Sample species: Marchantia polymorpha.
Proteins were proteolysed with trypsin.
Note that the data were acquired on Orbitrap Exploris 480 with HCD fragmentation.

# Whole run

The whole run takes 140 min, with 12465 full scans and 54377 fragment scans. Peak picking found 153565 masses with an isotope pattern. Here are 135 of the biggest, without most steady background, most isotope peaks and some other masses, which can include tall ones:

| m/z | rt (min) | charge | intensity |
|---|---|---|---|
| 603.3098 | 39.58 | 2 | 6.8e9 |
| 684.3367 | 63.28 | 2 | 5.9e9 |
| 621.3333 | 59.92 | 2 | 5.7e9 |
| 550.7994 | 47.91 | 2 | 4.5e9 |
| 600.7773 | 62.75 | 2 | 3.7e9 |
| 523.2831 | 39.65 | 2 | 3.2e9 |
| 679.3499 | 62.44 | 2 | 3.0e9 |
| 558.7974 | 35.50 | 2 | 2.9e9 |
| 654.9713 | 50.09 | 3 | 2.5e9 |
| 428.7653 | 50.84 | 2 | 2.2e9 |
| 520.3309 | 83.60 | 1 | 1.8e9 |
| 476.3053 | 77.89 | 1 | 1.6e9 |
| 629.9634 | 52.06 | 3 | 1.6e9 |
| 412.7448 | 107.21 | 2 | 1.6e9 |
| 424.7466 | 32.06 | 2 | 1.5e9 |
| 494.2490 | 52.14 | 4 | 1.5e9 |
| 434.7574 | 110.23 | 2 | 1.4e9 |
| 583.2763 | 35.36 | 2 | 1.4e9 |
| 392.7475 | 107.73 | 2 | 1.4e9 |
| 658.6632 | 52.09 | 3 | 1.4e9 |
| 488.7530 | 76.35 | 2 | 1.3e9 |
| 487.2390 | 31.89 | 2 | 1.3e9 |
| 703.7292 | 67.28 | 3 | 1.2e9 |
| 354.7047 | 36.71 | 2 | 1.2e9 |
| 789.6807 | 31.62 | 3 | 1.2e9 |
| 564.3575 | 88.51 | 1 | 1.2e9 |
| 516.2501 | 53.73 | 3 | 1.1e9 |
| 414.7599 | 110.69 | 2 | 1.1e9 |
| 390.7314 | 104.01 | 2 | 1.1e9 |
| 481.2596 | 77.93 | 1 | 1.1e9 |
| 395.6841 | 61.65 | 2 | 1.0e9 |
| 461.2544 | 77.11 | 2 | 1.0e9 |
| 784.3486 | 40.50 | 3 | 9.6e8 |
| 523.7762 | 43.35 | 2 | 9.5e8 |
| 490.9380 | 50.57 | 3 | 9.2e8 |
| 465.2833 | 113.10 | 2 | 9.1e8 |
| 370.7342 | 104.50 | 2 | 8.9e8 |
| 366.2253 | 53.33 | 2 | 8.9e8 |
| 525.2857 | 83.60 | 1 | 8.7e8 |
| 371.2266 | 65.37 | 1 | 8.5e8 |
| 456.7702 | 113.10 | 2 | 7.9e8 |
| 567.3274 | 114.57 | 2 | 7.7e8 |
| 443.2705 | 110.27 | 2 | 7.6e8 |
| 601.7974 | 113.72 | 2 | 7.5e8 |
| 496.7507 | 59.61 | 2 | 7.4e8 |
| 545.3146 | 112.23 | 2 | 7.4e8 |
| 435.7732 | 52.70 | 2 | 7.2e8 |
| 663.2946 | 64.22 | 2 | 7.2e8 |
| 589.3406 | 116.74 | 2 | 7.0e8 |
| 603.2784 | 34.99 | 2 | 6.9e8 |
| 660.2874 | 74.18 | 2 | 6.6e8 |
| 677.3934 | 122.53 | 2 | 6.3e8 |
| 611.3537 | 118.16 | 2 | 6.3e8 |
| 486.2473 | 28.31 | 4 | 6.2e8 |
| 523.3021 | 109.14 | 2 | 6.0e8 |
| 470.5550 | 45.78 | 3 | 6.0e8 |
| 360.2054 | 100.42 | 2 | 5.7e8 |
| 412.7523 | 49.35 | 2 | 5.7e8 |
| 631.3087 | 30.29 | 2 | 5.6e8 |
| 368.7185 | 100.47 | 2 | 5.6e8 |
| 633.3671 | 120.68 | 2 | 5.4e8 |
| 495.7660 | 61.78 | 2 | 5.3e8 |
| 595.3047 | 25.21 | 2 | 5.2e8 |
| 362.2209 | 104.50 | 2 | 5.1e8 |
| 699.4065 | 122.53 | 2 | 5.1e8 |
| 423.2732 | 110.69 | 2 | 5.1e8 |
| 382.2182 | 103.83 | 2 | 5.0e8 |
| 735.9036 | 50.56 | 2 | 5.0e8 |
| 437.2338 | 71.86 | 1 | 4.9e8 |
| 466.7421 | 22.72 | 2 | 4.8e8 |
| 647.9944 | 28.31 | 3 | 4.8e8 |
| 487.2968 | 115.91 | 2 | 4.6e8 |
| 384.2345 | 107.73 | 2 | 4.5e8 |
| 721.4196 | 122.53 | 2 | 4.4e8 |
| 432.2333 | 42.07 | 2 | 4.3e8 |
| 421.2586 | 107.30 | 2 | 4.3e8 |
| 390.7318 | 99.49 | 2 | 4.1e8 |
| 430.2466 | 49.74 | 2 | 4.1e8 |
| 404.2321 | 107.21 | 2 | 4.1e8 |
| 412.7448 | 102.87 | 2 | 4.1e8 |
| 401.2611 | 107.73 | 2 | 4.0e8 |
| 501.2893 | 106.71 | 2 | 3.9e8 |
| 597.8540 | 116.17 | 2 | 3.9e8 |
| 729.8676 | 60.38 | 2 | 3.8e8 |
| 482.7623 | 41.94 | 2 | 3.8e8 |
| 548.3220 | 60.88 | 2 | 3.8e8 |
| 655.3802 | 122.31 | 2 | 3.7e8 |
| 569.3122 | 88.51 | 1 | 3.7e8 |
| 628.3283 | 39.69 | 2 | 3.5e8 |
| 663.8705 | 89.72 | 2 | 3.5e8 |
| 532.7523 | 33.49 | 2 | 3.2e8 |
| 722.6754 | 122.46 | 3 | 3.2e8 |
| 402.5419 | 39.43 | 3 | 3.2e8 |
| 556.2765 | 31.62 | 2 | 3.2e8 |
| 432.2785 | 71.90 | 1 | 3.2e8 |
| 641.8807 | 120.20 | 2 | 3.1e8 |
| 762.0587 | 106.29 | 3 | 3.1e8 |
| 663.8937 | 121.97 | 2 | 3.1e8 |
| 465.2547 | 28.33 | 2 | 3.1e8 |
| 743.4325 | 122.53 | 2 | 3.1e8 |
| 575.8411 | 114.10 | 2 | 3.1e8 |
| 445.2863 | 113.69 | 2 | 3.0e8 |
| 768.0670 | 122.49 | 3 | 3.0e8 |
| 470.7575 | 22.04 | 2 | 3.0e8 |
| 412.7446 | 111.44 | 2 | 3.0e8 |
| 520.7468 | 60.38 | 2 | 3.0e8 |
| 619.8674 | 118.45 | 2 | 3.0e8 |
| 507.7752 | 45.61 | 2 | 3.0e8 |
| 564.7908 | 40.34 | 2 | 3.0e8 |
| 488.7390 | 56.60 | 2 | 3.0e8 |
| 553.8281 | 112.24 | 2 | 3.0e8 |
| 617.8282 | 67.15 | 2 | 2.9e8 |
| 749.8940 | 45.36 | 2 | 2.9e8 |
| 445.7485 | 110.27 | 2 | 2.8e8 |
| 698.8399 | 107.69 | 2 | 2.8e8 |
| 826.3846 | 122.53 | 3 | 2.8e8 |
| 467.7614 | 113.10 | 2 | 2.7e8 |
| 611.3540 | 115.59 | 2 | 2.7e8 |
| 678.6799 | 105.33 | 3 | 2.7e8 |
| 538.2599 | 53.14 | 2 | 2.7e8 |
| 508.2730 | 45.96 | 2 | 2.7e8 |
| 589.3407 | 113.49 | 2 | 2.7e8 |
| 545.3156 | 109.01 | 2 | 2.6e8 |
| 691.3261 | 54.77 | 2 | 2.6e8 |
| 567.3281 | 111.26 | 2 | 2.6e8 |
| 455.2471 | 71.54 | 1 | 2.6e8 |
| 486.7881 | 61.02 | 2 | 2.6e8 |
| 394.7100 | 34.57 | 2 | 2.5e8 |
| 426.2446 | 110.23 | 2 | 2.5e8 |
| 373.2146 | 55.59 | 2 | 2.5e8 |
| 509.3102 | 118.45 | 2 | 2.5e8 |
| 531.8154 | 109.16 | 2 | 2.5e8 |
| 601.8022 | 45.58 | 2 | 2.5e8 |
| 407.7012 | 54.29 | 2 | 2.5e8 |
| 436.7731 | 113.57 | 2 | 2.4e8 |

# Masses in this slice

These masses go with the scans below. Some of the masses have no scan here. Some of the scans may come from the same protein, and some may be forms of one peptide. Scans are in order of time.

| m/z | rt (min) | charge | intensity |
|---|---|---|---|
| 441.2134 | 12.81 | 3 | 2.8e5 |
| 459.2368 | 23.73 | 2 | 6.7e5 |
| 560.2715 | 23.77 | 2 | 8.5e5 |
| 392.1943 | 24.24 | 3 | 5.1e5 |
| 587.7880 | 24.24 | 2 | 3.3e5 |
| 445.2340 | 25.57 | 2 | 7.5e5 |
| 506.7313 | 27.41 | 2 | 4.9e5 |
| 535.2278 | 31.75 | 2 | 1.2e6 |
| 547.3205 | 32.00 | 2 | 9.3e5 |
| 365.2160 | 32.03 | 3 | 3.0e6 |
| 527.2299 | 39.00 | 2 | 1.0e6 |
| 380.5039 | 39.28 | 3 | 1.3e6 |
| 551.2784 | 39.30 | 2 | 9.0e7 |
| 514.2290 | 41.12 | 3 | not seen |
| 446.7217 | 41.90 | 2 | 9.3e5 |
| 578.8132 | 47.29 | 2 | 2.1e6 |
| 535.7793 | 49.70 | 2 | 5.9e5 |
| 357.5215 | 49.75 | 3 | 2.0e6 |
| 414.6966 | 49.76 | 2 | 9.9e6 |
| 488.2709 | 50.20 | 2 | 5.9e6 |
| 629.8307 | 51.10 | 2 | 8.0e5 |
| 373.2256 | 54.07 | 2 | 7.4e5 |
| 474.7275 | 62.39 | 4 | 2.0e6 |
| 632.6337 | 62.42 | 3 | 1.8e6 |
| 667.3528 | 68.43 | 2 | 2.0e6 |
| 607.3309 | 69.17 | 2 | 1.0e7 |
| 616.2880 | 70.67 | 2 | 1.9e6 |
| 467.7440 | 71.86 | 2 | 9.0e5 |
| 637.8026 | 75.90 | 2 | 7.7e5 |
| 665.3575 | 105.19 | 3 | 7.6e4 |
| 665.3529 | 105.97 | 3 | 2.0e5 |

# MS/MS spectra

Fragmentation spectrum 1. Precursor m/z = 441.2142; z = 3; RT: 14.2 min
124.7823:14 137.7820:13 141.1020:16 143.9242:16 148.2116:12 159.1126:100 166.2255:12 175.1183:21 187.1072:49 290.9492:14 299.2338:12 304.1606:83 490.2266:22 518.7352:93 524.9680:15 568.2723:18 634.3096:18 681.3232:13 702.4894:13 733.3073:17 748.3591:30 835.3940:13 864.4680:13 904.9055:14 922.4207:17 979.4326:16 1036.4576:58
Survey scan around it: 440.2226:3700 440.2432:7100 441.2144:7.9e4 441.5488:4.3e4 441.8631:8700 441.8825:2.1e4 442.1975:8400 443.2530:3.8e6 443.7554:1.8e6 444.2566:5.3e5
Interpreted peaks:
y1+ 175.1183
y2+ 304.1606
y5+ 634.3096
y6+ 748.3591
y7+ 835.3940
y8+ 922.4207
y9+ 979.4326
y9++ 490.2266
y10+ 1036.4576
y10++ 518.7352
y11++ 568.2723
b2+ 187.1072
a2+ 159.1126
Leading candidate: VSVGGSSNSKDER [high]
Protein: Rab3 GTPase-activating protein catalytic subunit (AXG93_2016s1320, A0A176VVE6)

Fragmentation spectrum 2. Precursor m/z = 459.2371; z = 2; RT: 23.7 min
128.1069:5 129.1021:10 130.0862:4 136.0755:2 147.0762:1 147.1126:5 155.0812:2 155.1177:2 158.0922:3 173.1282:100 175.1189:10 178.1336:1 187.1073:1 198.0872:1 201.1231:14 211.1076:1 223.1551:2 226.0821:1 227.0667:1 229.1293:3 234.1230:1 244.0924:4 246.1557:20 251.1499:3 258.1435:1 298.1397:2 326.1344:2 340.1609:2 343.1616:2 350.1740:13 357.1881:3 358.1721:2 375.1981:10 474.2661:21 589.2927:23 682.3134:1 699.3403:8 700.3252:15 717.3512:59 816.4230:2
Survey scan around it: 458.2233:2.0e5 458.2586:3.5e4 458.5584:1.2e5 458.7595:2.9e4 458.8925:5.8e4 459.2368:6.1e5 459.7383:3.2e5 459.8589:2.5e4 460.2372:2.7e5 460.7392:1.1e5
Interpreted peaks:
y1+ 175.1189
y2+ 246.1557
y3+ 375.1981
y4+ 474.2661
y5+ 589.2927
y6+ 717.3512
y7+ 816.4230
b2+ 201.1231
y1-NH3+ 158.0922
y2-NH3+ 229.1293
y3-H2O+ 357.1881
y3-NH3+ 358.1721
y6-H2O+ 699.3403
y6-NH3+ 700.3252
y6-H2O++ 350.1740
a2+ 173.1282
internal QD 244.0924
internal VQD 343.1616
Leading candidate: TVQDVEAR [high]
Protein: Carbonic anhydrase (Mp_6g07320, A0AAF6BPH0)

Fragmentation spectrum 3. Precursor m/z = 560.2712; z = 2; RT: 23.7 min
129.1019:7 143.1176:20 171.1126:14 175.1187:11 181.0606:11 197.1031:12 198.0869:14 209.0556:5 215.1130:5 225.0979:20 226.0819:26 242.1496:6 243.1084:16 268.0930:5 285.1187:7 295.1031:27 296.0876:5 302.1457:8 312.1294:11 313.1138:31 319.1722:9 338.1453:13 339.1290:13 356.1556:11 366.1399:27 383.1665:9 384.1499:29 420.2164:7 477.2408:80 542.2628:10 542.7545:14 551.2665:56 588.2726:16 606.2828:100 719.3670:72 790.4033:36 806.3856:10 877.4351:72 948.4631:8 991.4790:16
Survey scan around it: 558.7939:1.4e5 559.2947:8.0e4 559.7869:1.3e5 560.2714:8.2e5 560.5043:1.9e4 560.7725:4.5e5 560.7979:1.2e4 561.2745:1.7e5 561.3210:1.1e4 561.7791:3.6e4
Interpreted peaks:
y1+ 175.1187
y3+ 319.1722
y4+ 420.2164
y5+ 477.2408
y6+ 606.2828
y7+ 719.3670
y8+ 790.4033
y9+ 877.4351
y10+ 991.4790
b2+ 243.1084
y6-H2O+ 588.2726
b2-H2O+ 225.0979
b2-NH3+ 226.0819
b3-H2O+ 312.1294
b3-NH3+ 313.1138
b4-H2O+ 383.1665
b4-NH3+ 384.1499
a2+ 215.1130
a3+ 302.1457
parent-H2O++ 551.2665
Leading candidate: QNSALEGTSGR [high]
Protein: Uncharacterized protein (Mp_1g18680, A0AAF6ARM8)

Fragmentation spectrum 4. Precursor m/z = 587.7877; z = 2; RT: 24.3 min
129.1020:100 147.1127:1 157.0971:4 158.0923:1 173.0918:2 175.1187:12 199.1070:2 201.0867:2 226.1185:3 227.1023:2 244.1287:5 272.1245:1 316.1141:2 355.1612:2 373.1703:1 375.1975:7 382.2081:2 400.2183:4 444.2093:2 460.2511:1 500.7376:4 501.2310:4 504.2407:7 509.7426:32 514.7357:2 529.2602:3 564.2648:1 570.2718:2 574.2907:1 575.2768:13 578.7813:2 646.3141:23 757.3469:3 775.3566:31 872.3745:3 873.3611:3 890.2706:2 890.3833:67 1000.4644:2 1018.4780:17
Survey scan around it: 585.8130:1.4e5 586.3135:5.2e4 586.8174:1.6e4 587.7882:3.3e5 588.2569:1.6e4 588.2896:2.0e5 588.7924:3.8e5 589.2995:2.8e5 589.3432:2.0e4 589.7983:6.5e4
Interpreted peaks:
y1+ 175.1187
y3+ 375.1975
y4+ 504.2407
y5+ 575.2768
y6+ 646.3141
y7+ 775.3566
y8+ 890.3833
y9+ 1018.4780
y9++ 509.7426
b2+ 157.0971
b4+ 400.2183
b5+ 529.2602
b10+ 1000.4644
y1-NH3+ 158.0923
y7-H2O+ 757.3469
y8-H2O+ 872.3745
y8-NH3+ 873.3611
y9-NH3++ 501.2310
b4-H2O+ 382.2081
a2+ 129.1020
parent-H2O++ 578.7813
internal EA-CO 173.0918
internal EA 201.0867
internal KD 244.1287
internal EAA 272.1245
internal DEA 316.1141
internal KDE-H2O 355.1612
internal KDE 373.1703
internal KDEA 444.2093
Leading candidate: GVKDEAAEAER [high]
Protein: Peptidase M16C associated domain-containing protein (Mp_4g12970, A0AAF6B9C8)

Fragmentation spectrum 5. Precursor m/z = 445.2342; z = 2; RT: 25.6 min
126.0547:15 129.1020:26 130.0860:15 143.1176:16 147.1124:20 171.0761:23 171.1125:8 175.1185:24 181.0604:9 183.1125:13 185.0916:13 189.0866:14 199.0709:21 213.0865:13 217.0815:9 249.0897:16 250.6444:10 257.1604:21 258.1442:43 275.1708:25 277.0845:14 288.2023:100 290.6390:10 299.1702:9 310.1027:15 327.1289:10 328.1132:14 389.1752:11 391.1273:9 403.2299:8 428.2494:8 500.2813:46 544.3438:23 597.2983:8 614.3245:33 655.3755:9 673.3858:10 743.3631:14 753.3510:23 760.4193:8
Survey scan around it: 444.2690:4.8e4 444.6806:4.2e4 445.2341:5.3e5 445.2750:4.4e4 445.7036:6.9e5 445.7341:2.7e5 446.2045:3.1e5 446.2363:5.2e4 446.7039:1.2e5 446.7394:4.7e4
Interpreted peaks:
y1+ 147.1124
y2+ 275.1708
y5+ 544.3438
y6+ 673.3858
y7+ 760.4193
b2+ 217.0815
y1-H2O+ 129.1020
y1-NH3+ 130.0860
y2-H2O+ 257.1604
y2-NH3+ 258.1442
y4-NH3+ 428.2494
y6-H2O+ 655.3755
b2-H2O+ 199.0709
b3-H2O+ 328.1132
a2+ 189.0866
internal GIQ 299.1702
Leading candidate: ESEVGIQK [fairly high]
Protein: Peptidase M16C associated domain-containing protein (Mp_4g12970, A0AAF6B9C8)
Further peaks fit a co-eluting peptide: M(+15.99)ENPDLR/2 at m/z 445.70, with y1+ 175.1185, b2+ 277.0845, y2+ 288.2023, b3+ 391.1273, y3+ 403.2299, y4+ 500.2813, y5+ 614.3245, y6+ 743.3631

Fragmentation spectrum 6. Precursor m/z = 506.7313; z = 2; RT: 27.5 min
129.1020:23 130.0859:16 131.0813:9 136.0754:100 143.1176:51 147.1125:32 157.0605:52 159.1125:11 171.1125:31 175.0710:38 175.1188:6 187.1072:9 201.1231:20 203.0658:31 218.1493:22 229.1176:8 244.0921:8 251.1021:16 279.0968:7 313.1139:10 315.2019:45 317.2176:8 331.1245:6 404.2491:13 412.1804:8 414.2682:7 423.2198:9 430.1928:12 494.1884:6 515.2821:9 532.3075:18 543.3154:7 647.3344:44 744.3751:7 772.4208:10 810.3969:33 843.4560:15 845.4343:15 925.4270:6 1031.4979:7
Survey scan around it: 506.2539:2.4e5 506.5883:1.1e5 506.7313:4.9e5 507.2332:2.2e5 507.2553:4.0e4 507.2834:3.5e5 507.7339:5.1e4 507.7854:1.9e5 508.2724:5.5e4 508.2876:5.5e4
Interpreted peaks:
y1+ 147.1125
y2+ 218.1493
y3+ 317.2176
y4+ 404.2491
y5+ 532.3075
y6+ 647.3344
y7+ 810.3969
y8+ 925.4270
b2+ 203.0658
y1-H2O+ 129.1020
y1-NH3+ 130.0859
y2-NH3+ 201.1231
y5-NH3+ 515.2821
a2+ 175.0710
internal VA-CO 143.1176
internal SV-CO 159.1125
internal VA 171.1125
internal SV 187.1072
internal DQ 244.0921
internal DY-CO 251.1021
internal DY 279.0968
internal DQS-H2O 313.1139
internal DQS 331.1245
internal DQSV 430.1928
internal YDQS 494.1884
imm Y 136.0754
Leading candidate: SDYDQSVAK [high]
Protein: Uncharacterized protein (Mp_1g18680, A0AAF6ARM8)

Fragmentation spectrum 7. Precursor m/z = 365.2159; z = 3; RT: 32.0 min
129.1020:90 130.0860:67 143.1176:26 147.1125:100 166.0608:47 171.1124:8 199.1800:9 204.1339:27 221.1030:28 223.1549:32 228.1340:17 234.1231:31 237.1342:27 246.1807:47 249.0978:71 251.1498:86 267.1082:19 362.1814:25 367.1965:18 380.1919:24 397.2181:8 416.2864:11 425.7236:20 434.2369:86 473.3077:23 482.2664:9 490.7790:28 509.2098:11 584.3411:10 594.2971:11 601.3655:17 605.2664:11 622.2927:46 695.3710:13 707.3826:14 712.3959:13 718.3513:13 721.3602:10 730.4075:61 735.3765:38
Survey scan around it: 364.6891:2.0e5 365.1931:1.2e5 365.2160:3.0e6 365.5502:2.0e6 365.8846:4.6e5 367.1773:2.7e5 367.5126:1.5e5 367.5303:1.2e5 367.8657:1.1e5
Interpreted peaks:
y1+ 147.1125
y2+ 246.1807
y4+ 416.2864
y5+ 473.3077
y6+ 601.3655
y7+ 730.4075
y8++ 434.2369
y9++ 490.7790
b7+ 735.3765
y1-H2O+ 129.1020
y1-NH3+ 130.0860
y6-NH3+ 584.3411
y7-H2O+ 712.3959
y8-NH3++ 425.7236
y9-NH3++ 482.2664
b7-NH3+ 718.3513
a2+ 199.1800
a7+ 707.3826
internal GI-CO 143.1176
internal GI 171.1124
internal LH-CO 223.1549
internal GGI 228.1340
internal HE-H2O 249.0978
internal LH 251.1498
internal HE 267.1082
internal LHE-H2O 362.1814
internal LHE 380.1919
Leading candidate: ILHEQGGIVK [high]
Protein: Glutamate dehydrogenase (AXG93_4080s1010, A0A176VW80)

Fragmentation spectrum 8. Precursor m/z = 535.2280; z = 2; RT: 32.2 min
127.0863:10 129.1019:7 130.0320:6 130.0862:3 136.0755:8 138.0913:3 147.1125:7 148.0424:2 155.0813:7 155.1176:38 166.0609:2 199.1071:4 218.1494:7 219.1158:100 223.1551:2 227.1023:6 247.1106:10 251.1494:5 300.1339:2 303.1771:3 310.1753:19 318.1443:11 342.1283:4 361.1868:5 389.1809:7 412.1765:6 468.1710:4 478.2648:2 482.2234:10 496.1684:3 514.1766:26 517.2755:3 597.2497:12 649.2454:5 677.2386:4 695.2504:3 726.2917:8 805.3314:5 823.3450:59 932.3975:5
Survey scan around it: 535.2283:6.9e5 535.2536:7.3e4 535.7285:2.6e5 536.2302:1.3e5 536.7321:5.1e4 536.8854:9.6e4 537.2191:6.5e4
Interpreted peaks:
y1+ 147.1125
y2+ 310.1753
y4+ 482.2234
y5+ 597.2497
y6+ 726.2917
y7+ 823.3450
y7++ 412.1765
b2+ 247.1106
y1-H2O+ 129.1019
y1-NH3+ 130.0862
y7-H2O+ 805.3314
a2+ 219.1158
internal PE-CO 199.1071
internal PE 227.1023
internal PED 342.1283
internal PEDGD 514.1766
internal PEDGDY 677.2386
imm Y 136.0755
Leading candidate: M(+15.99)VPEDGDYK [high]
Protein: Carbonic anhydrase (Mp_6g07320, A0AAF6BPH0)

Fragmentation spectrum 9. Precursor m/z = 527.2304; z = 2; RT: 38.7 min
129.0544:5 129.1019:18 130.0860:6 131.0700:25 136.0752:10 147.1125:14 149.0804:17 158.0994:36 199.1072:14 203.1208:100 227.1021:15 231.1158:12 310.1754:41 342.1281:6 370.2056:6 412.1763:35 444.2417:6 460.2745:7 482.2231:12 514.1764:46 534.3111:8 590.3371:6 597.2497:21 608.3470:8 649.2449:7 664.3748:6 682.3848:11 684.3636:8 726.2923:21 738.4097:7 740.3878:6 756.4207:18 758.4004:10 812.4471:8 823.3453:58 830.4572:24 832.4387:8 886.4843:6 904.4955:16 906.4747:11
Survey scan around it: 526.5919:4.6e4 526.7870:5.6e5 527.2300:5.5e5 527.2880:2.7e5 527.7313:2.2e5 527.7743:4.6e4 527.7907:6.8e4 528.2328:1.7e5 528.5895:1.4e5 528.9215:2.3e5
Compared with scan 8, the neutral mass is about 16.00 Da lighter. Recurring here: scan 8's y1+, y2+, y4+, y5+, y6+, y7+ and y7++. Shifted by that mass: that scan's b2+ to 231.1158.
Interpreted peaks:
y1+ 147.1125
y2+ 310.1754
y4+ 482.2231
y5+ 597.2497
y6+ 726.2923
y7+ 823.3453
y7++ 412.1763
b2+ 231.1158
y1-H2O+ 129.1019
y1-NH3+ 130.0860
a2+ 203.1208
internal PE-CO 199.1072
internal PE 227.1021
internal PED 342.1281
internal PEDGD 514.1764
imm Y 136.0752
Leading candidate: MVPEDGDYK [high]
Protein: Carbonic anhydrase (Mp_6g07320, A0AAF6BPH0)

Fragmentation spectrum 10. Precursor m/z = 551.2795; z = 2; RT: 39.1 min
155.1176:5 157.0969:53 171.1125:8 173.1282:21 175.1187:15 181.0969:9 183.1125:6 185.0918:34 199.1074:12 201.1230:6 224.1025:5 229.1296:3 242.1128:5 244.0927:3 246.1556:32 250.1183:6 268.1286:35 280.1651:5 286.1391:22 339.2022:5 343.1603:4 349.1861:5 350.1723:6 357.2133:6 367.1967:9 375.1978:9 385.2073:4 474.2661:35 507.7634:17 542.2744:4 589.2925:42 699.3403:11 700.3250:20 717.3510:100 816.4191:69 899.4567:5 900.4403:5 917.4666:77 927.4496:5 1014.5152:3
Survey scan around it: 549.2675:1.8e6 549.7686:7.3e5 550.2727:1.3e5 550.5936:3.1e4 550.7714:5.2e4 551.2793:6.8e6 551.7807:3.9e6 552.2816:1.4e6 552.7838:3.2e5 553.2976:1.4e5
Relative to scan 2, this peptide measures about 184.08 Da heavier. Shared peaks include that scan's y1+, y2+, y3+, y4+, y5+, y6+ and y7+. Moved by the same mass: that scan's b2+ to 385.2073 (b4+ here).
Interpreted peaks:
y1+ 175.1187
y2+ 246.1556
y3+ 375.1978
y4+ 474.2661
y5+ 589.2925
y6+ 717.3510
y7+ 816.4191
y8+ 917.4666
y9+ 1014.5152
y9++ 507.7634
b2+ 185.0918
b3+ 286.1391
b4+ 385.2073
y2-NH3+ 229.1296
y6-H2O+ 699.3403
y6-NH3+ 700.3250
y6-H2O++ 350.1723
y8-H2O+ 899.4567
y8-NH3+ 900.4403
b3-H2O+ 268.1286
b4-H2O+ 367.1967
a2+ 157.0969
a4+ 357.2133
parent-H2O++ 542.2744
internal PT-CO 171.1125
internal TV-CO 173.1282
internal PT-H2O 181.0969
internal TV-H2O 183.1125
internal PT 199.1074
internal TV 201.1230
internal QD 244.0927
internal VQD 343.1603
Leading candidate: SPTVQDVEAR [high]
Protein: Carbonic anhydrase (Mp_6g07320, A0AAF6BPH0)

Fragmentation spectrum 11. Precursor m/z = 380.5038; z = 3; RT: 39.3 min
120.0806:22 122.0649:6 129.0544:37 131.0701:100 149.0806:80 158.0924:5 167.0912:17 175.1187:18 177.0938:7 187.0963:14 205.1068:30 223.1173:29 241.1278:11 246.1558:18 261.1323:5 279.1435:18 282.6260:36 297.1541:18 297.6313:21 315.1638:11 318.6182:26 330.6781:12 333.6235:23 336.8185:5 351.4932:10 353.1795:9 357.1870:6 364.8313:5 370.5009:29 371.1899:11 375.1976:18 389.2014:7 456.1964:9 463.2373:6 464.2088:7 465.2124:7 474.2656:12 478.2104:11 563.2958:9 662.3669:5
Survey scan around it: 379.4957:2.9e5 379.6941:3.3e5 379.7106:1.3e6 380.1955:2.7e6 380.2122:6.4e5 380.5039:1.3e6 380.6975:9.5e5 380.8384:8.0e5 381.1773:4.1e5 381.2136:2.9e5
Interpreted peaks:
y1+ 175.1187
y2+ 246.1558
y3+ 375.1976
y4+ 474.2656
y8++ 478.2104
y9+++ 351.4932
y1-NH3+ 158.0924
y3-H2O+ 357.1870
Leading candidate: SPTVQDVEAR plus a calcium ion in place of two protons (+37.947 Da), site not determined [low]
Protein: Carbonic anhydrase (Mp_6g07320, A0AAF6BPH0), if the peptide is right

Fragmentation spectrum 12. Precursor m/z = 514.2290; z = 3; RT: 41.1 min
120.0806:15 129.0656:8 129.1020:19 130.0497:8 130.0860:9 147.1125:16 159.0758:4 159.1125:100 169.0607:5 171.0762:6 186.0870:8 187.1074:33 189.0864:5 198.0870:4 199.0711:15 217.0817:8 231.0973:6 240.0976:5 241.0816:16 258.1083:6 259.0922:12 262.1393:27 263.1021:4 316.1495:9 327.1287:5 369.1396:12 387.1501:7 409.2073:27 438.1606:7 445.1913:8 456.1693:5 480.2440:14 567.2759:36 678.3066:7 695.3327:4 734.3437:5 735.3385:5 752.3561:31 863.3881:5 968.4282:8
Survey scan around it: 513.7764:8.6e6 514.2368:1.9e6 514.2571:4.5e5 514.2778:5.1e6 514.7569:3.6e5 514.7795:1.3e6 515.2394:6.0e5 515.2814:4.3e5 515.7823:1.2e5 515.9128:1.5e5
Interpreted peaks:
y1+ 147.1125
y2+ 262.1393
y3+ 409.2073
y4+ 480.2440
y5+ 567.2759
y6+ 695.3327
y7+ 752.3561
y9+ 968.4282
b2+ 187.1074
b3+ 316.1495
b4+ 445.1913
y1-H2O+ 129.1020
y1-NH3+ 130.0860
y6-NH3+ 678.3066
y7-H2O+ 734.3437
y8-H2O+ 863.3881
a2+ 159.1125
internal SA 159.0758
internal GQ 186.0870
internal SE-CO 189.0864
internal SE-H2O 199.0711
internal SE 217.0817
internal EE-CO 231.0973
internal EQ-H2O 240.0976
internal EE-H2O 241.0816
internal EQ 258.1083
internal EE 259.0922
internal FD 263.1021
internal EEQ-H2O 369.1396
internal EEQ 387.1501
imm F 120.0806
Leading candidate: SVEEQSEGQSAFDK [high]
Protein: Carbonic anhydrase (Mp_6g07320, A0AAF6BPH0)

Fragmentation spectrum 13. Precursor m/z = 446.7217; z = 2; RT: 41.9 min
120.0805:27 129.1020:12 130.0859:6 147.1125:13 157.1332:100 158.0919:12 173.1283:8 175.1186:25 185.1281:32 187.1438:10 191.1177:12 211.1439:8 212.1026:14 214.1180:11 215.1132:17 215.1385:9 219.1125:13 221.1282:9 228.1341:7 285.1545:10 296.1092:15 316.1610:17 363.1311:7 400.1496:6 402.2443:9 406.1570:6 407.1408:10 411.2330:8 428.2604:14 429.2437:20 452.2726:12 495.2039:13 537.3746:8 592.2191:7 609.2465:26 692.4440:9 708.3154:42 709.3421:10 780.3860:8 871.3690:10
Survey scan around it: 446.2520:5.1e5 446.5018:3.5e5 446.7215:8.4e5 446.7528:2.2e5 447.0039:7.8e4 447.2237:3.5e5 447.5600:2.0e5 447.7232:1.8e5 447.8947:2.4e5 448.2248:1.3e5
Interpreted peaks:
y1+ 147.1125
y2+ 296.1092
y4+ 495.2039
y5+ 609.2465
y6+ 708.3154
b2+ 185.1281
y1-H2O+ 129.1020
y1-NH3+ 130.0859
y3-H2O+ 406.1570
y3-NH3+ 407.1408
y5-NH3+ 592.2191
a2+ 157.1332
internal VN 214.1180
internal VNA 285.1545
Leading candidate: AIVNAQC(+45.99)K [high]
Protein: Carbonic anhydrase (Mp_6g07320, A0AAF6BPH0)

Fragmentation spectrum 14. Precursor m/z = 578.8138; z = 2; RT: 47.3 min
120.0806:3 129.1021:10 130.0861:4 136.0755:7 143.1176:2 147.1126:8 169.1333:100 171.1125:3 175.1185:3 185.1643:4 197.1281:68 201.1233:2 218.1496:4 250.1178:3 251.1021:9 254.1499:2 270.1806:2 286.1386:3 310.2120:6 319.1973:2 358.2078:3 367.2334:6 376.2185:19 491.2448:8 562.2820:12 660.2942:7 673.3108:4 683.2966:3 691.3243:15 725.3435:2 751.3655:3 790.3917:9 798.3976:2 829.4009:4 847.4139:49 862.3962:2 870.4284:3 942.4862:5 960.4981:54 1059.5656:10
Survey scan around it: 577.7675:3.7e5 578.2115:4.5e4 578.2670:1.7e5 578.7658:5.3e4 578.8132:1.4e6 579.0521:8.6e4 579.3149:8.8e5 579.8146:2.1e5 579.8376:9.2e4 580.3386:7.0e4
Interpreted peaks:
y1+ 147.1126
y2+ 218.1496
y3+ 319.1973
y4+ 376.2185
y5+ 491.2448
y6+ 562.2820
y7+ 691.3243
y8+ 790.3917
y9+ 847.4139
y10+ 960.4981
y11+ 1059.5656
b2+ 197.1281
b3+ 310.2120
b4+ 367.2334
y1-H2O+ 129.1021
y1-NH3+ 130.0861
y2-NH3+ 201.1233
y4-H2O+ 358.2078
y7-H2O+ 673.3108
y9-H2O+ 829.4009
y10-H2O+ 942.4862
a2+ 169.1333
internal IG-CO 143.1176
internal IG 171.1125
internal VIG 270.1806
internal GVE 286.1386
Leading candidate: PVIGVEADGTAK [high]
Protein: Uncharacterized protein (Mp_1g18680, A0AAF6ARM8)

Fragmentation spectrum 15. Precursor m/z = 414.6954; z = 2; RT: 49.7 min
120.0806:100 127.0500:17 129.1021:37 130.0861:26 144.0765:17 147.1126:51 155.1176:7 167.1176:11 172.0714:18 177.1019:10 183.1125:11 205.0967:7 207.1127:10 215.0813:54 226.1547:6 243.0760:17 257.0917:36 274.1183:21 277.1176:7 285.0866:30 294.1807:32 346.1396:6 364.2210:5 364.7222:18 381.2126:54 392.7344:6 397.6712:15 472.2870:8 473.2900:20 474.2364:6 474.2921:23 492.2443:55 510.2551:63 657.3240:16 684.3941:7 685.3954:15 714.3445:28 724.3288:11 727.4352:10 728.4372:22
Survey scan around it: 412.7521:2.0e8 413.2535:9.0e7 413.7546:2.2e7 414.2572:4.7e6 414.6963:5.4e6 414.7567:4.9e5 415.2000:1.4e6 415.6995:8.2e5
Interpreted peaks:
y1+ 147.1126
y2+ 294.1807
y3+ 381.2126
y4+ 510.2551
y5+ 657.3240
y6+ 714.3445
b2+ 172.0714
y1-H2O+ 129.1021
y1-NH3+ 130.0861
y4-H2O+ 492.2443
a2+ 144.0765
internal GF-CO 177.1019
internal GF 205.0967
internal FE 277.1176
imm F 120.0806
Leading candidate: NGFESFK [high]
Protein: Carbonic anhydrase (Mp_6g07320, A0AAF6BPH0)

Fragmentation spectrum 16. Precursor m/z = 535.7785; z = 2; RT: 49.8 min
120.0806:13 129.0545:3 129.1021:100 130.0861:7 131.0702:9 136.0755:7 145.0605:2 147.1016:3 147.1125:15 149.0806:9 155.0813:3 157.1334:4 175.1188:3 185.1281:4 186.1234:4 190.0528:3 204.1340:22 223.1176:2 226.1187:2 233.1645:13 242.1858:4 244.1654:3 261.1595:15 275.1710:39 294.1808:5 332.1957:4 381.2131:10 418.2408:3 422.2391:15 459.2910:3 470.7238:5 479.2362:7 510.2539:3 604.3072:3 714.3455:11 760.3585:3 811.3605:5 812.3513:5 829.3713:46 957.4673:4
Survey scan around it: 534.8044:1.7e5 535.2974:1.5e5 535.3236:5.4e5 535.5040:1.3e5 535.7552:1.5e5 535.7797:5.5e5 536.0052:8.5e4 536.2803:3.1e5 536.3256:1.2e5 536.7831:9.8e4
Against scan 15, the neutral mass is about 242.17 Da heavier. The peaks in common include scan 15's y1+, y2+, y3+, y4+ and y6+.
Interpreted peaks:
y1+ 147.1125
y2+ 294.1808
y3+ 381.2131
y4+ 510.2539
y6+ 714.3455
y7+ 829.3713
y8+ 957.4673
y8++ 479.2362
b2+ 242.1858
y1-H2O+ 129.1021
y1-NH3+ 130.0861
y7-H2O+ 811.3605
y7-NH3+ 812.3513
y8-NH3++ 470.7238
imm F 120.0806
Leading candidate: LKN(+0.98)GFESFK [high]
Protein: Carbonic anhydrase (Mp_6g07320, A0AAF6BPH0)

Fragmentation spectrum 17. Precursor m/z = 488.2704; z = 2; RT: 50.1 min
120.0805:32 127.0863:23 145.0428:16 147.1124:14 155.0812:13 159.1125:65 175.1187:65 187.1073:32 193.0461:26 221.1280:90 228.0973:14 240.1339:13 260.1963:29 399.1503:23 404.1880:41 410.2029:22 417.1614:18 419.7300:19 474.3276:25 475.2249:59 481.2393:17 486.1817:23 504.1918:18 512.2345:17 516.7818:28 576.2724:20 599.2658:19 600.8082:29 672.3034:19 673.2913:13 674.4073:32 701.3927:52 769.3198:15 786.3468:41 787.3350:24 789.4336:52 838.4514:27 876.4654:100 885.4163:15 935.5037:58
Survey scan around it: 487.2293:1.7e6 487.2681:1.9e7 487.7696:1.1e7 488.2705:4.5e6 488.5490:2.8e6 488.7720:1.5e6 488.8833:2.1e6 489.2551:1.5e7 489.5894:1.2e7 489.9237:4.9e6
Interpreted peaks:
y1+ 147.1124
y2+ 260.1963
y4+ 474.3276
y6+ 674.4073
y7+ 789.4336
y8+ 876.4654
b2+ 187.1073
a2+ 159.1125
internal DAET 417.1614
Leading candidate: VSDAETILK [high]
Protein: Glutaredoxin-dependent peroxiredoxin (AXG93_3217s1600, A0A176VXN0)

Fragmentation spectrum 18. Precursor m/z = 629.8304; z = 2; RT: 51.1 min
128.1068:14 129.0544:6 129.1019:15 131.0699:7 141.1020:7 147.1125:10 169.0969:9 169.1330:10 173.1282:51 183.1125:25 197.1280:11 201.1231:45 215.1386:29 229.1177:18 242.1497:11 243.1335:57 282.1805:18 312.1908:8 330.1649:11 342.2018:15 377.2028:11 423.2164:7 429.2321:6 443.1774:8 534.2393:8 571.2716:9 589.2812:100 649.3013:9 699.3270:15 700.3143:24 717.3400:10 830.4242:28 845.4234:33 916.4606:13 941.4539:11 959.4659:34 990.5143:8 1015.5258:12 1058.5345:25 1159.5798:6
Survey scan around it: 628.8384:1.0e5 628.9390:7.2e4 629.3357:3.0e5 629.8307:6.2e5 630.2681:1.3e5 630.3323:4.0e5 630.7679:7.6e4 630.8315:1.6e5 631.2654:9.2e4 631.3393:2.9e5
Interpreted peaks:
y1+ 147.1125
y3+ 377.2028
y5+ 589.2812
y6+ 717.3400
y7+ 830.4242
y8+ 959.4659
y9+ 1058.5345
y10+ 1159.5798
b2+ 201.1231
b4+ 429.2321
y1-H2O+ 129.1019
y5-H2O+ 571.2716
y6-H2O+ 699.3270
y6-NH3+ 700.3143
y8-H2O+ 941.4539
b2-H2O+ 183.1125
b3-H2O+ 282.1805
a2+ 173.1282
internal EL-CO 215.1386
internal VE 229.1177
internal LQ 242.1497
internal EL 243.1335
internal TVE 330.1649
internal VEL 342.2018
internal PDTE 443.1774
Leading candidate: VTVELQPDTEK [high]
Protein: Peptidase M16C associated domain-containing protein (Mp_4g12970, A0AAF6B9C8)

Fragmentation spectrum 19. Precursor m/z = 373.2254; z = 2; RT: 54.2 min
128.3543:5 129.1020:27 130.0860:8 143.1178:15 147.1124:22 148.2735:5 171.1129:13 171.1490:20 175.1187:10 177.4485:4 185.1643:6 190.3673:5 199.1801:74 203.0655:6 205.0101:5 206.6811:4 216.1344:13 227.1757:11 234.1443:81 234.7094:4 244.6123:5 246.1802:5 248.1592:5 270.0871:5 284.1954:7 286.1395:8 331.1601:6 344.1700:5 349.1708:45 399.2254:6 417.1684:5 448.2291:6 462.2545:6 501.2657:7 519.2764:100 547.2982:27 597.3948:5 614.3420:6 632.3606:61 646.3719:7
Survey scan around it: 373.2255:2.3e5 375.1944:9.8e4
Interpreted peaks:
y1+ 147.1124
y2+ 234.1443
y3+ 349.1708
y4+ 462.2545
y5+ 519.2764
y6+ 632.3606
b2+ 227.1757
b3+ 284.1954
y1-H2O+ 129.1020
y1-NH3+ 130.0860
y2-H2O+ 216.1344
y3-H2O+ 331.1601
y5-H2O+ 501.2657
a2+ 199.1801
internal LG-CO 143.1178
internal LG 171.1129
internal DS 203.0655
internal GID 286.1395
internal LGID 399.2254
Leading candidate: ILGIDSK [high]
Protein: Glutamate dehydrogenase (AXG93_4080s1010, A0A176VW80)

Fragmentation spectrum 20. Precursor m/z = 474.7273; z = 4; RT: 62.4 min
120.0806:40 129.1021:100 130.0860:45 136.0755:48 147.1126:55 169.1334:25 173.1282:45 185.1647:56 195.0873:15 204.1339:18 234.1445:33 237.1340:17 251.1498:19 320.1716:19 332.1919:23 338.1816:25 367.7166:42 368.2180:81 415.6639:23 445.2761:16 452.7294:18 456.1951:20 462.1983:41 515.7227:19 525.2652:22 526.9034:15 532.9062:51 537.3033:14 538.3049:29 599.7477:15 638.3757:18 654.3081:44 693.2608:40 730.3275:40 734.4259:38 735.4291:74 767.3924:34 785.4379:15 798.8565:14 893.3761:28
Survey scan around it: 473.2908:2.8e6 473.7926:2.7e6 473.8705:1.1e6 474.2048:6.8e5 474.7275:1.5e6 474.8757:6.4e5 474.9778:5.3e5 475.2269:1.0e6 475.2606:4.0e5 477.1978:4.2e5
Interpreted peaks:
y1+ 147.1126
y2+ 234.1445
y5+ 525.2652
y6+ 654.3081
y7+ 767.3924
y8++ 452.7294
y13++ 730.3275
y14++ 798.8565
y14+++ 532.9062
y1-H2O+ 129.1021
y1-NH3+ 130.0860
internal SLH-H2O 320.1716
internal SLH 338.1816
imm F 120.0806
imm Y 136.0755
Leading candidate: VSLHGGYYDHIEGSFSK [high]
Protein: Carbonic anhydrase (Mp_6g07320, A0AAF6BPH0)

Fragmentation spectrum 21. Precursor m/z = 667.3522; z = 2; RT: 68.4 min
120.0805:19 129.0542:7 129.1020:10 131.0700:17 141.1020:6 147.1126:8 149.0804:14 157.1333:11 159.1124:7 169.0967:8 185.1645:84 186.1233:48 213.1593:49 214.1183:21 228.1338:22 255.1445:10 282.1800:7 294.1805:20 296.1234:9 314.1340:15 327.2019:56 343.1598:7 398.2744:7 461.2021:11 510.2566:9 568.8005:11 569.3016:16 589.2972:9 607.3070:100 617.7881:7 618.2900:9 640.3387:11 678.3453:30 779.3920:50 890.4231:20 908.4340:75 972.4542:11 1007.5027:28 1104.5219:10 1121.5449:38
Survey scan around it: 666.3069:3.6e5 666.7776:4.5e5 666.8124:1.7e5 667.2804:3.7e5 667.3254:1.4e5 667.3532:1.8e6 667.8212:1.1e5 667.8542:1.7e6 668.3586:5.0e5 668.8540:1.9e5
Interpreted peaks:
y1+ 147.1126
y2+ 294.1805
y4+ 510.2566
y5+ 607.3070
y6+ 678.3453
y7+ 779.3920
y8+ 908.4340
y9+ 1007.5027
y10+ 1121.5449
b2+ 213.1593
b3+ 327.2019
y1-H2O+ 129.1020
y5-H2O+ 589.2972
y8-H2O+ 890.4231
y10-NH3+ 1104.5219
a2+ 185.1645
internal AP-CO 141.1020
internal AP 169.0967
internal NV-CO 186.1233
internal NV 214.1183
internal LN 228.1338
internal PSE-H2O 296.1234
internal PSE 314.1340
internal NVE 343.1598
internal PSEF 461.2021
imm F 120.0805
Leading candidate: VLNVETAPSEFK [high]
Protein: Glutaredoxin-dependent peroxiredoxin (AXG93_3217s1600, A0A176VXN0)

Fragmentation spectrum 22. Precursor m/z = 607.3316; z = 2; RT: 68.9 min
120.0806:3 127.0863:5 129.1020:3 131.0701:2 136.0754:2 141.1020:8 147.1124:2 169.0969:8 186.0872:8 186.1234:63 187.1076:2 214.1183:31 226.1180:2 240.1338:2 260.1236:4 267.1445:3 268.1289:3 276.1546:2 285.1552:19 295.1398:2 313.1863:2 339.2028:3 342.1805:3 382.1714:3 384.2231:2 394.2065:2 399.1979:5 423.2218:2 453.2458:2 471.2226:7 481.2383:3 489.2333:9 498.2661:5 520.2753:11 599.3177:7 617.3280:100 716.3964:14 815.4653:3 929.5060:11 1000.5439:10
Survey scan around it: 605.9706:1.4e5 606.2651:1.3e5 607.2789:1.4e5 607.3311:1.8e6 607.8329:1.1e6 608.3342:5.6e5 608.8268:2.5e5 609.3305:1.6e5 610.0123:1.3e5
Interpreted peaks:
y1+ 147.1124
y2+ 276.1546
y3+ 423.2218
y4+ 520.2753
y5+ 617.3280
y6+ 716.3964
y7+ 815.4653
y8+ 929.5060
y9+ 1000.5439
b2+ 214.1183
b3+ 285.1552
b4+ 399.1979
b5+ 498.2661
y1-H2O+ 129.1020
y5-H2O+ 599.3177
b3-H2O+ 267.1445
b3-NH3+ 268.1289
b4-NH3+ 382.1714
b5-NH3+ 481.2383
a2+ 186.1234
internal AN 186.0872
internal NVV 313.1863
internal PPF 342.1805
internal VANV 384.2231
internal PPFE 471.2226
imm F 120.0806
Leading candidate: NVANVVPPFEK [high]
Protein: Carbonic anhydrase (Mp_6g07320, A0AAF6BPH0)

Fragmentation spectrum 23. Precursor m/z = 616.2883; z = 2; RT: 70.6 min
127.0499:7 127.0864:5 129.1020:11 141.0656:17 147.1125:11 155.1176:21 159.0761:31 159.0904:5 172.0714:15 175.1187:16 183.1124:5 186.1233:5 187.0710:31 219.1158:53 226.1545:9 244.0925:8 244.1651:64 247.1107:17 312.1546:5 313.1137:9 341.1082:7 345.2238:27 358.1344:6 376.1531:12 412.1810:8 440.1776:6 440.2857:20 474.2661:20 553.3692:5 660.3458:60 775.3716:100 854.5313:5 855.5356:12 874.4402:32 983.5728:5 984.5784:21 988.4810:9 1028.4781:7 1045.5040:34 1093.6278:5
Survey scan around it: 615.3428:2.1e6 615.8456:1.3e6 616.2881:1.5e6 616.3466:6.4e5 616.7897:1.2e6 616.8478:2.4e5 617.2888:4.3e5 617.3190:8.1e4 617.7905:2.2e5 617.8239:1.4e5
Interpreted peaks:
y1+ 175.1187
y3+ 345.2238
y4+ 474.2661
y5+ 660.3458
y6+ 775.3716
y7+ 874.4402
y8+ 988.4810
y9+ 1045.5040
b2+ 187.0710
b3+ 244.0925
b4+ 358.1344
y9-NH3+ 1028.4781
b4-NH3+ 341.1082
b5-NH3+ 440.1776
a2+ 159.0761
internal GN 172.0714
imm W 159.0904
Leading candidate: GEGNVDWEGLR [high]
Protein: Uncharacterized protein (Mp_1g18680, A0AAF6ARM8)
Further peaks fit a co-eluting peptide: M(+15.99)VESTLLPVPK/2 at m/z 615.34, with y1+ 147.1125, y2+ 244.1651, b2+ 247.1107, b3+ 376.1531, y4+ 440.2857, y5+ 553.3692, y8+ 854.5313, y9+ 983.5728

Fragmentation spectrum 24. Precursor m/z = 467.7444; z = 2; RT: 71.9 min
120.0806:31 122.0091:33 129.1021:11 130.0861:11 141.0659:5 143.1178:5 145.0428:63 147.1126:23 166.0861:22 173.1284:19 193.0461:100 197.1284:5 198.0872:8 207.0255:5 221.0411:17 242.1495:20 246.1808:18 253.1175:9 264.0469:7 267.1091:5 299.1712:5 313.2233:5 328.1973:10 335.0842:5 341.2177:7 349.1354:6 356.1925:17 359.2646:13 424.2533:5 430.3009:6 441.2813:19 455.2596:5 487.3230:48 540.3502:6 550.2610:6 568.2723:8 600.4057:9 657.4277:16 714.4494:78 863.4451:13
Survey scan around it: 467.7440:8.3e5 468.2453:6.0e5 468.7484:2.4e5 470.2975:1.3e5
Interpreted peaks:
y1+ 147.1126
y2+ 246.1808
y3+ 359.2646
y4+ 430.3009
y5+ 487.3230
y6+ 600.4057
y7+ 657.4277
y8+ 714.4494
y9+ 863.4451
b2+ 221.0411
b4+ 335.0842
y1-H2O+ 129.1021
y1-NH3+ 130.0861
a2+ 193.0461
internal C(+45.99)G 207.0255
internal IGA 242.1495
internal C(+45.99)GG 264.0469
internal GIGA 299.1712
internal GALV 341.2177
Leading candidate: AC(+45.99)GGIGALVK [high]
Protein: Carbonic anhydrase (Mp_6g07320, A0AAF6BPH0)

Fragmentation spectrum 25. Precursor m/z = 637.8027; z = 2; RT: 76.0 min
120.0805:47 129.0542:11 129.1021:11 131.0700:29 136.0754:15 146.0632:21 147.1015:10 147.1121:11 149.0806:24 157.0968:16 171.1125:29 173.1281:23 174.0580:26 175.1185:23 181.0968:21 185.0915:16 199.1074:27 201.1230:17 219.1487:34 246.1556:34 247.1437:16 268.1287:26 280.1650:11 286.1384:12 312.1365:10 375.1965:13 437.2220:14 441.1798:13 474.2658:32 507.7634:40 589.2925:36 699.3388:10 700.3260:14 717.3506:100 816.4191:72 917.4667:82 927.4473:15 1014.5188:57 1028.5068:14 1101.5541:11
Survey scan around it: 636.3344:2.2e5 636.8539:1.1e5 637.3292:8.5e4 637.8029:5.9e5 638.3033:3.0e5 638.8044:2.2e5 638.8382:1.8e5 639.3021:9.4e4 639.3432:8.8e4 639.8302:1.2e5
Relative to scan 10, the neutral mass is about 173.05 Da heavier. Recurring here: that scan's y3+, y4+, y5+, y6+, y7+, y8+, y9+ and y9++.
Interpreted peaks:
y1+ 175.1185
y2+ 246.1556
y3+ 375.1965
y4+ 474.2658
y5+ 589.2925
y6+ 717.3506
y7+ 816.4191
y8+ 917.4667
y9+ 1014.5188
y9++ 507.7634
y10+ 1101.5541
b1+ 174.0580
y6-H2O+ 699.3388
y6-NH3+ 700.3260
b4-H2O+ 441.1798
a1+ 146.0632
internal SP-CO 157.0968
internal PT-CO 171.1125
internal TV-CO 173.1281
internal PT-H2O 181.0968
internal SP 185.0915
internal PT 199.1074
internal TV 201.1230
internal SPT-H2O 268.1287
internal SPT 286.1384
Leading candidate: (+42.01)-MSPTVQDVEAR [high]
Protein: Carbonic anhydrase (Mp_6g07320, A0AAF6BPH0)

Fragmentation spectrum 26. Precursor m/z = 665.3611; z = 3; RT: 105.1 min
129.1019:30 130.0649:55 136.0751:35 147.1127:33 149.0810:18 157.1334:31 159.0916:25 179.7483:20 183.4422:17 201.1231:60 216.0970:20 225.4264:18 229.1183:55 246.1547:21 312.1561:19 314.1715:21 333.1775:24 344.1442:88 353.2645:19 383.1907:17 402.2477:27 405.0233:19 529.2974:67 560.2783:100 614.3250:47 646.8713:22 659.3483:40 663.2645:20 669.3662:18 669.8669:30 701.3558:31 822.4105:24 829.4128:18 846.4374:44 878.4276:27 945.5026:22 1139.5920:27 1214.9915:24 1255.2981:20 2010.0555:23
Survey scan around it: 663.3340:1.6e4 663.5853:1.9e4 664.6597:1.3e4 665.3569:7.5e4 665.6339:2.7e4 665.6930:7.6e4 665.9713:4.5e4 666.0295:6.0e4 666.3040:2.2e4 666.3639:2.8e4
Interpreted peaks:
y1+ 147.1127
y3+ 333.1775
y5+ 529.2974
y8+ 846.4374
y9+ 945.5026
y11+ 1139.5920
y13++ 669.3662
b2+ 229.1183
b3+ 344.1442
y1-H2O+ 129.1019
y8-NH3+ 829.4128
a2+ 201.1231
internal PVAD 383.1907
Leading candidate: LDDITVVVGHVVSMPVADK [fairly high]
Protein: Protein phosphatase (AXG93_2175s1520, A0A176W658)

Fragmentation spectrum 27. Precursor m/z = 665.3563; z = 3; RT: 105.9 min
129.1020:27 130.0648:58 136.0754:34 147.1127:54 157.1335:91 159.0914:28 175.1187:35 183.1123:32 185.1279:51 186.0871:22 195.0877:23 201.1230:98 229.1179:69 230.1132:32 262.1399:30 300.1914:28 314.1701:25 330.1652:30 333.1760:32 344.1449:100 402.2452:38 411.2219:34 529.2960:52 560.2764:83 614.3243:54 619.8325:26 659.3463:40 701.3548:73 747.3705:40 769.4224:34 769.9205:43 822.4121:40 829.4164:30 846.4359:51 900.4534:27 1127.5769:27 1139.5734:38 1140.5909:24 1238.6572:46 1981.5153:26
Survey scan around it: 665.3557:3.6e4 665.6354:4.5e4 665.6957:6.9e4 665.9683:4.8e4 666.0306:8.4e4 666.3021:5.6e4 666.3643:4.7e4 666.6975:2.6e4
The same precursor as scan 26. Recurring here: scan 26's b2+, b3+, y1+, y3+, y5+, y8+ and y11+.
Interpreted peaks:
y1+ 147.1127
y2+ 262.1399
y3+ 333.1760
y5+ 529.2960
y7+ 747.3705
y8+ 846.4359
y11+ 1139.5734
y12+ 1238.6572
y12++ 619.8325
y15++ 769.4224
b2+ 229.1179
b3+ 344.1449
y1-H2O+ 129.1020
y8-NH3+ 829.4164
a2+ 201.1230
internal GH 195.0877
internal TVV 300.1914
internal DIT 330.1652
y15++ iso1 769.9205
Leading candidate: LDDITVVVGHVVSMPVADK [high]
Protein: Protein phosphatase (AXG93_2175s1520, A0A176W658)

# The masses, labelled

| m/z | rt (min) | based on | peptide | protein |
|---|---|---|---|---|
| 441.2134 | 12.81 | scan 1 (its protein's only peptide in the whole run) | VSVGGSSNSKDER | Rab3 GTPase-activating protein catalytic subunit (A0A176VVE6) (rests on one peptide) |
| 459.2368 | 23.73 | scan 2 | TVQDVEAR | Carbonic anhydrase (A0AAF6BPH0) |
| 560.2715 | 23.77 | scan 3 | QNSALEGTSGR | Uncharacterized protein (A0AAF6ARM8) |
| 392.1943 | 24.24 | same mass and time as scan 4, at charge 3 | GVKDEAAEAER | Peptidase M16C associated domain-containing protein (A0AAF6B9C8) |
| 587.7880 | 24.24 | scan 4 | GVKDEAAEAER | Peptidase M16C associated domain-containing protein (A0AAF6B9C8) |
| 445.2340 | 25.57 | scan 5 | ESEVGIQK | Peptidase M16C associated domain-containing protein (A0AAF6B9C8) |
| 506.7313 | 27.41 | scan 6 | SDYDQSVAK | Uncharacterized protein (A0AAF6ARM8) |
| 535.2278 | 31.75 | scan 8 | M(+15.99)VPEDGDYK | Carbonic anhydrase (A0AAF6BPH0) |
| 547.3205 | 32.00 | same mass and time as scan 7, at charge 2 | ILHEQGGIVK | Glutamate dehydrogenase (A0A176VW80) |
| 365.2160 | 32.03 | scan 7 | ILHEQGGIVK | Glutamate dehydrogenase (A0A176VW80) |
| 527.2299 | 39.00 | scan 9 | MVPEDGDYK | Carbonic anhydrase (A0AAF6BPH0) |
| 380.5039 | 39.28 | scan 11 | SPTVQDVEAR with a calcium ion in place of two protons (+37.947 Da); the site is not settled (only a guess) | Carbonic anhydrase (A0AAF6BPH0), if the peptide is right |
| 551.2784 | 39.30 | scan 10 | SPTVQDVEAR | Carbonic anhydrase (A0AAF6BPH0) |
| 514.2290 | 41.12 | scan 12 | SVEEQSEGQSAFDK | Carbonic anhydrase (A0AAF6BPH0) |
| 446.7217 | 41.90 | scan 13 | AIVNAQC(+45.99)K | Carbonic anhydrase (A0AAF6BPH0) |
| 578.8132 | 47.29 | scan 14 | PVIGVEADGTAK | Uncharacterized protein (A0AAF6ARM8) |
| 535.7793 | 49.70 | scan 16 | LKN(+0.98)GFESFK | Carbonic anhydrase (A0AAF6BPH0) |
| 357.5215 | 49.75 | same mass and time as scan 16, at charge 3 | LKN(+0.98)GFESFK | Carbonic anhydrase (A0AAF6BPH0) |
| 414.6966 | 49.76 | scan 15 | NGFESFK | Carbonic anhydrase (A0AAF6BPH0) |
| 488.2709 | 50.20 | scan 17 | VSDAETILK | Glutaredoxin-dependent peroxiredoxin (A0A176VXN0) |
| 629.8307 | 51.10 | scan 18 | VTVELQPDTEK | Peptidase M16C associated domain-containing protein (A0AAF6B9C8) |
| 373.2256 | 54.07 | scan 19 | ILGIDSK | Glutamate dehydrogenase (A0A176VW80) |
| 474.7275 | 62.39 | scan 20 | VSLHGGYYDHIEGSFSK | Carbonic anhydrase (A0AAF6BPH0) |
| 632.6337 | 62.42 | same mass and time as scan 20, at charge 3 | VSLHGGYYDHIEGSFSK | Carbonic anhydrase (A0AAF6BPH0) |
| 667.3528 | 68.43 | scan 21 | VLNVETAPSEFK | Glutaredoxin-dependent peroxiredoxin (A0A176VXN0) |
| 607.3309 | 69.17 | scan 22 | NVANVVPPFEK | Carbonic anhydrase (A0AAF6BPH0) |
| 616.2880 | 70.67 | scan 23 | GEGNVDWEGLR | Uncharacterized protein (A0AAF6ARM8) |
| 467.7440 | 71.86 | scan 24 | AC(+45.99)GGIGALVK | Carbonic anhydrase (A0AAF6BPH0) |
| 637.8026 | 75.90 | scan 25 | (+42.01)-MSPTVQDVEAR | Carbonic anhydrase (A0AAF6BPH0) |
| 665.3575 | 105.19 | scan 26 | LDDITVVVGHVVSMPVADK | Protein phosphatase (A0A176W658) |
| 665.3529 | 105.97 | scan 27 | LDDITVVVGHVVSMPVADK | Protein phosphatase (A0A176W658) |

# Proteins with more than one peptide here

- Scans 2, 8, 9, 10, 12, 13, 15, 16, 20, 22, 24 and 25: 11 peptides of Carbonic anhydrase (Mp_6g07320, A0AAF6BPH0). These scans cover residues 1-11, 41-63, 113-123, 152-170, 186-193 and 231-247 of its 254 residues. Scan 11 may belong here too.
- Scans 3, 6, 14 and 23: 4 peptides of Uncharacterized protein (Mp_1g18680, A0AAF6ARM8). These scans cover residues 706-727, 796-807 and 856-864 of its 868 residues.
- Scans 4, 5 and 18: 3 peptides of Peptidase M16C associated domain-containing protein (Mp_4g12970, A0AAF6B9C8). These scans cover residues 359-366 and 569-590 of its 1087 residues.
- Scans 7 and 19: 2 peptides of Glutamate dehydrogenase (AXG93_4080s1010, A0A176VW80). These scans cover residues 17-23 and 224-233 of its 411 residues.
- Scans 17 and 21: 2 peptides of Glutaredoxin-dependent peroxiredoxin (AXG93_3217s1600, A0A176VXN0). These scans cover residues 203-223 of its 225 residues.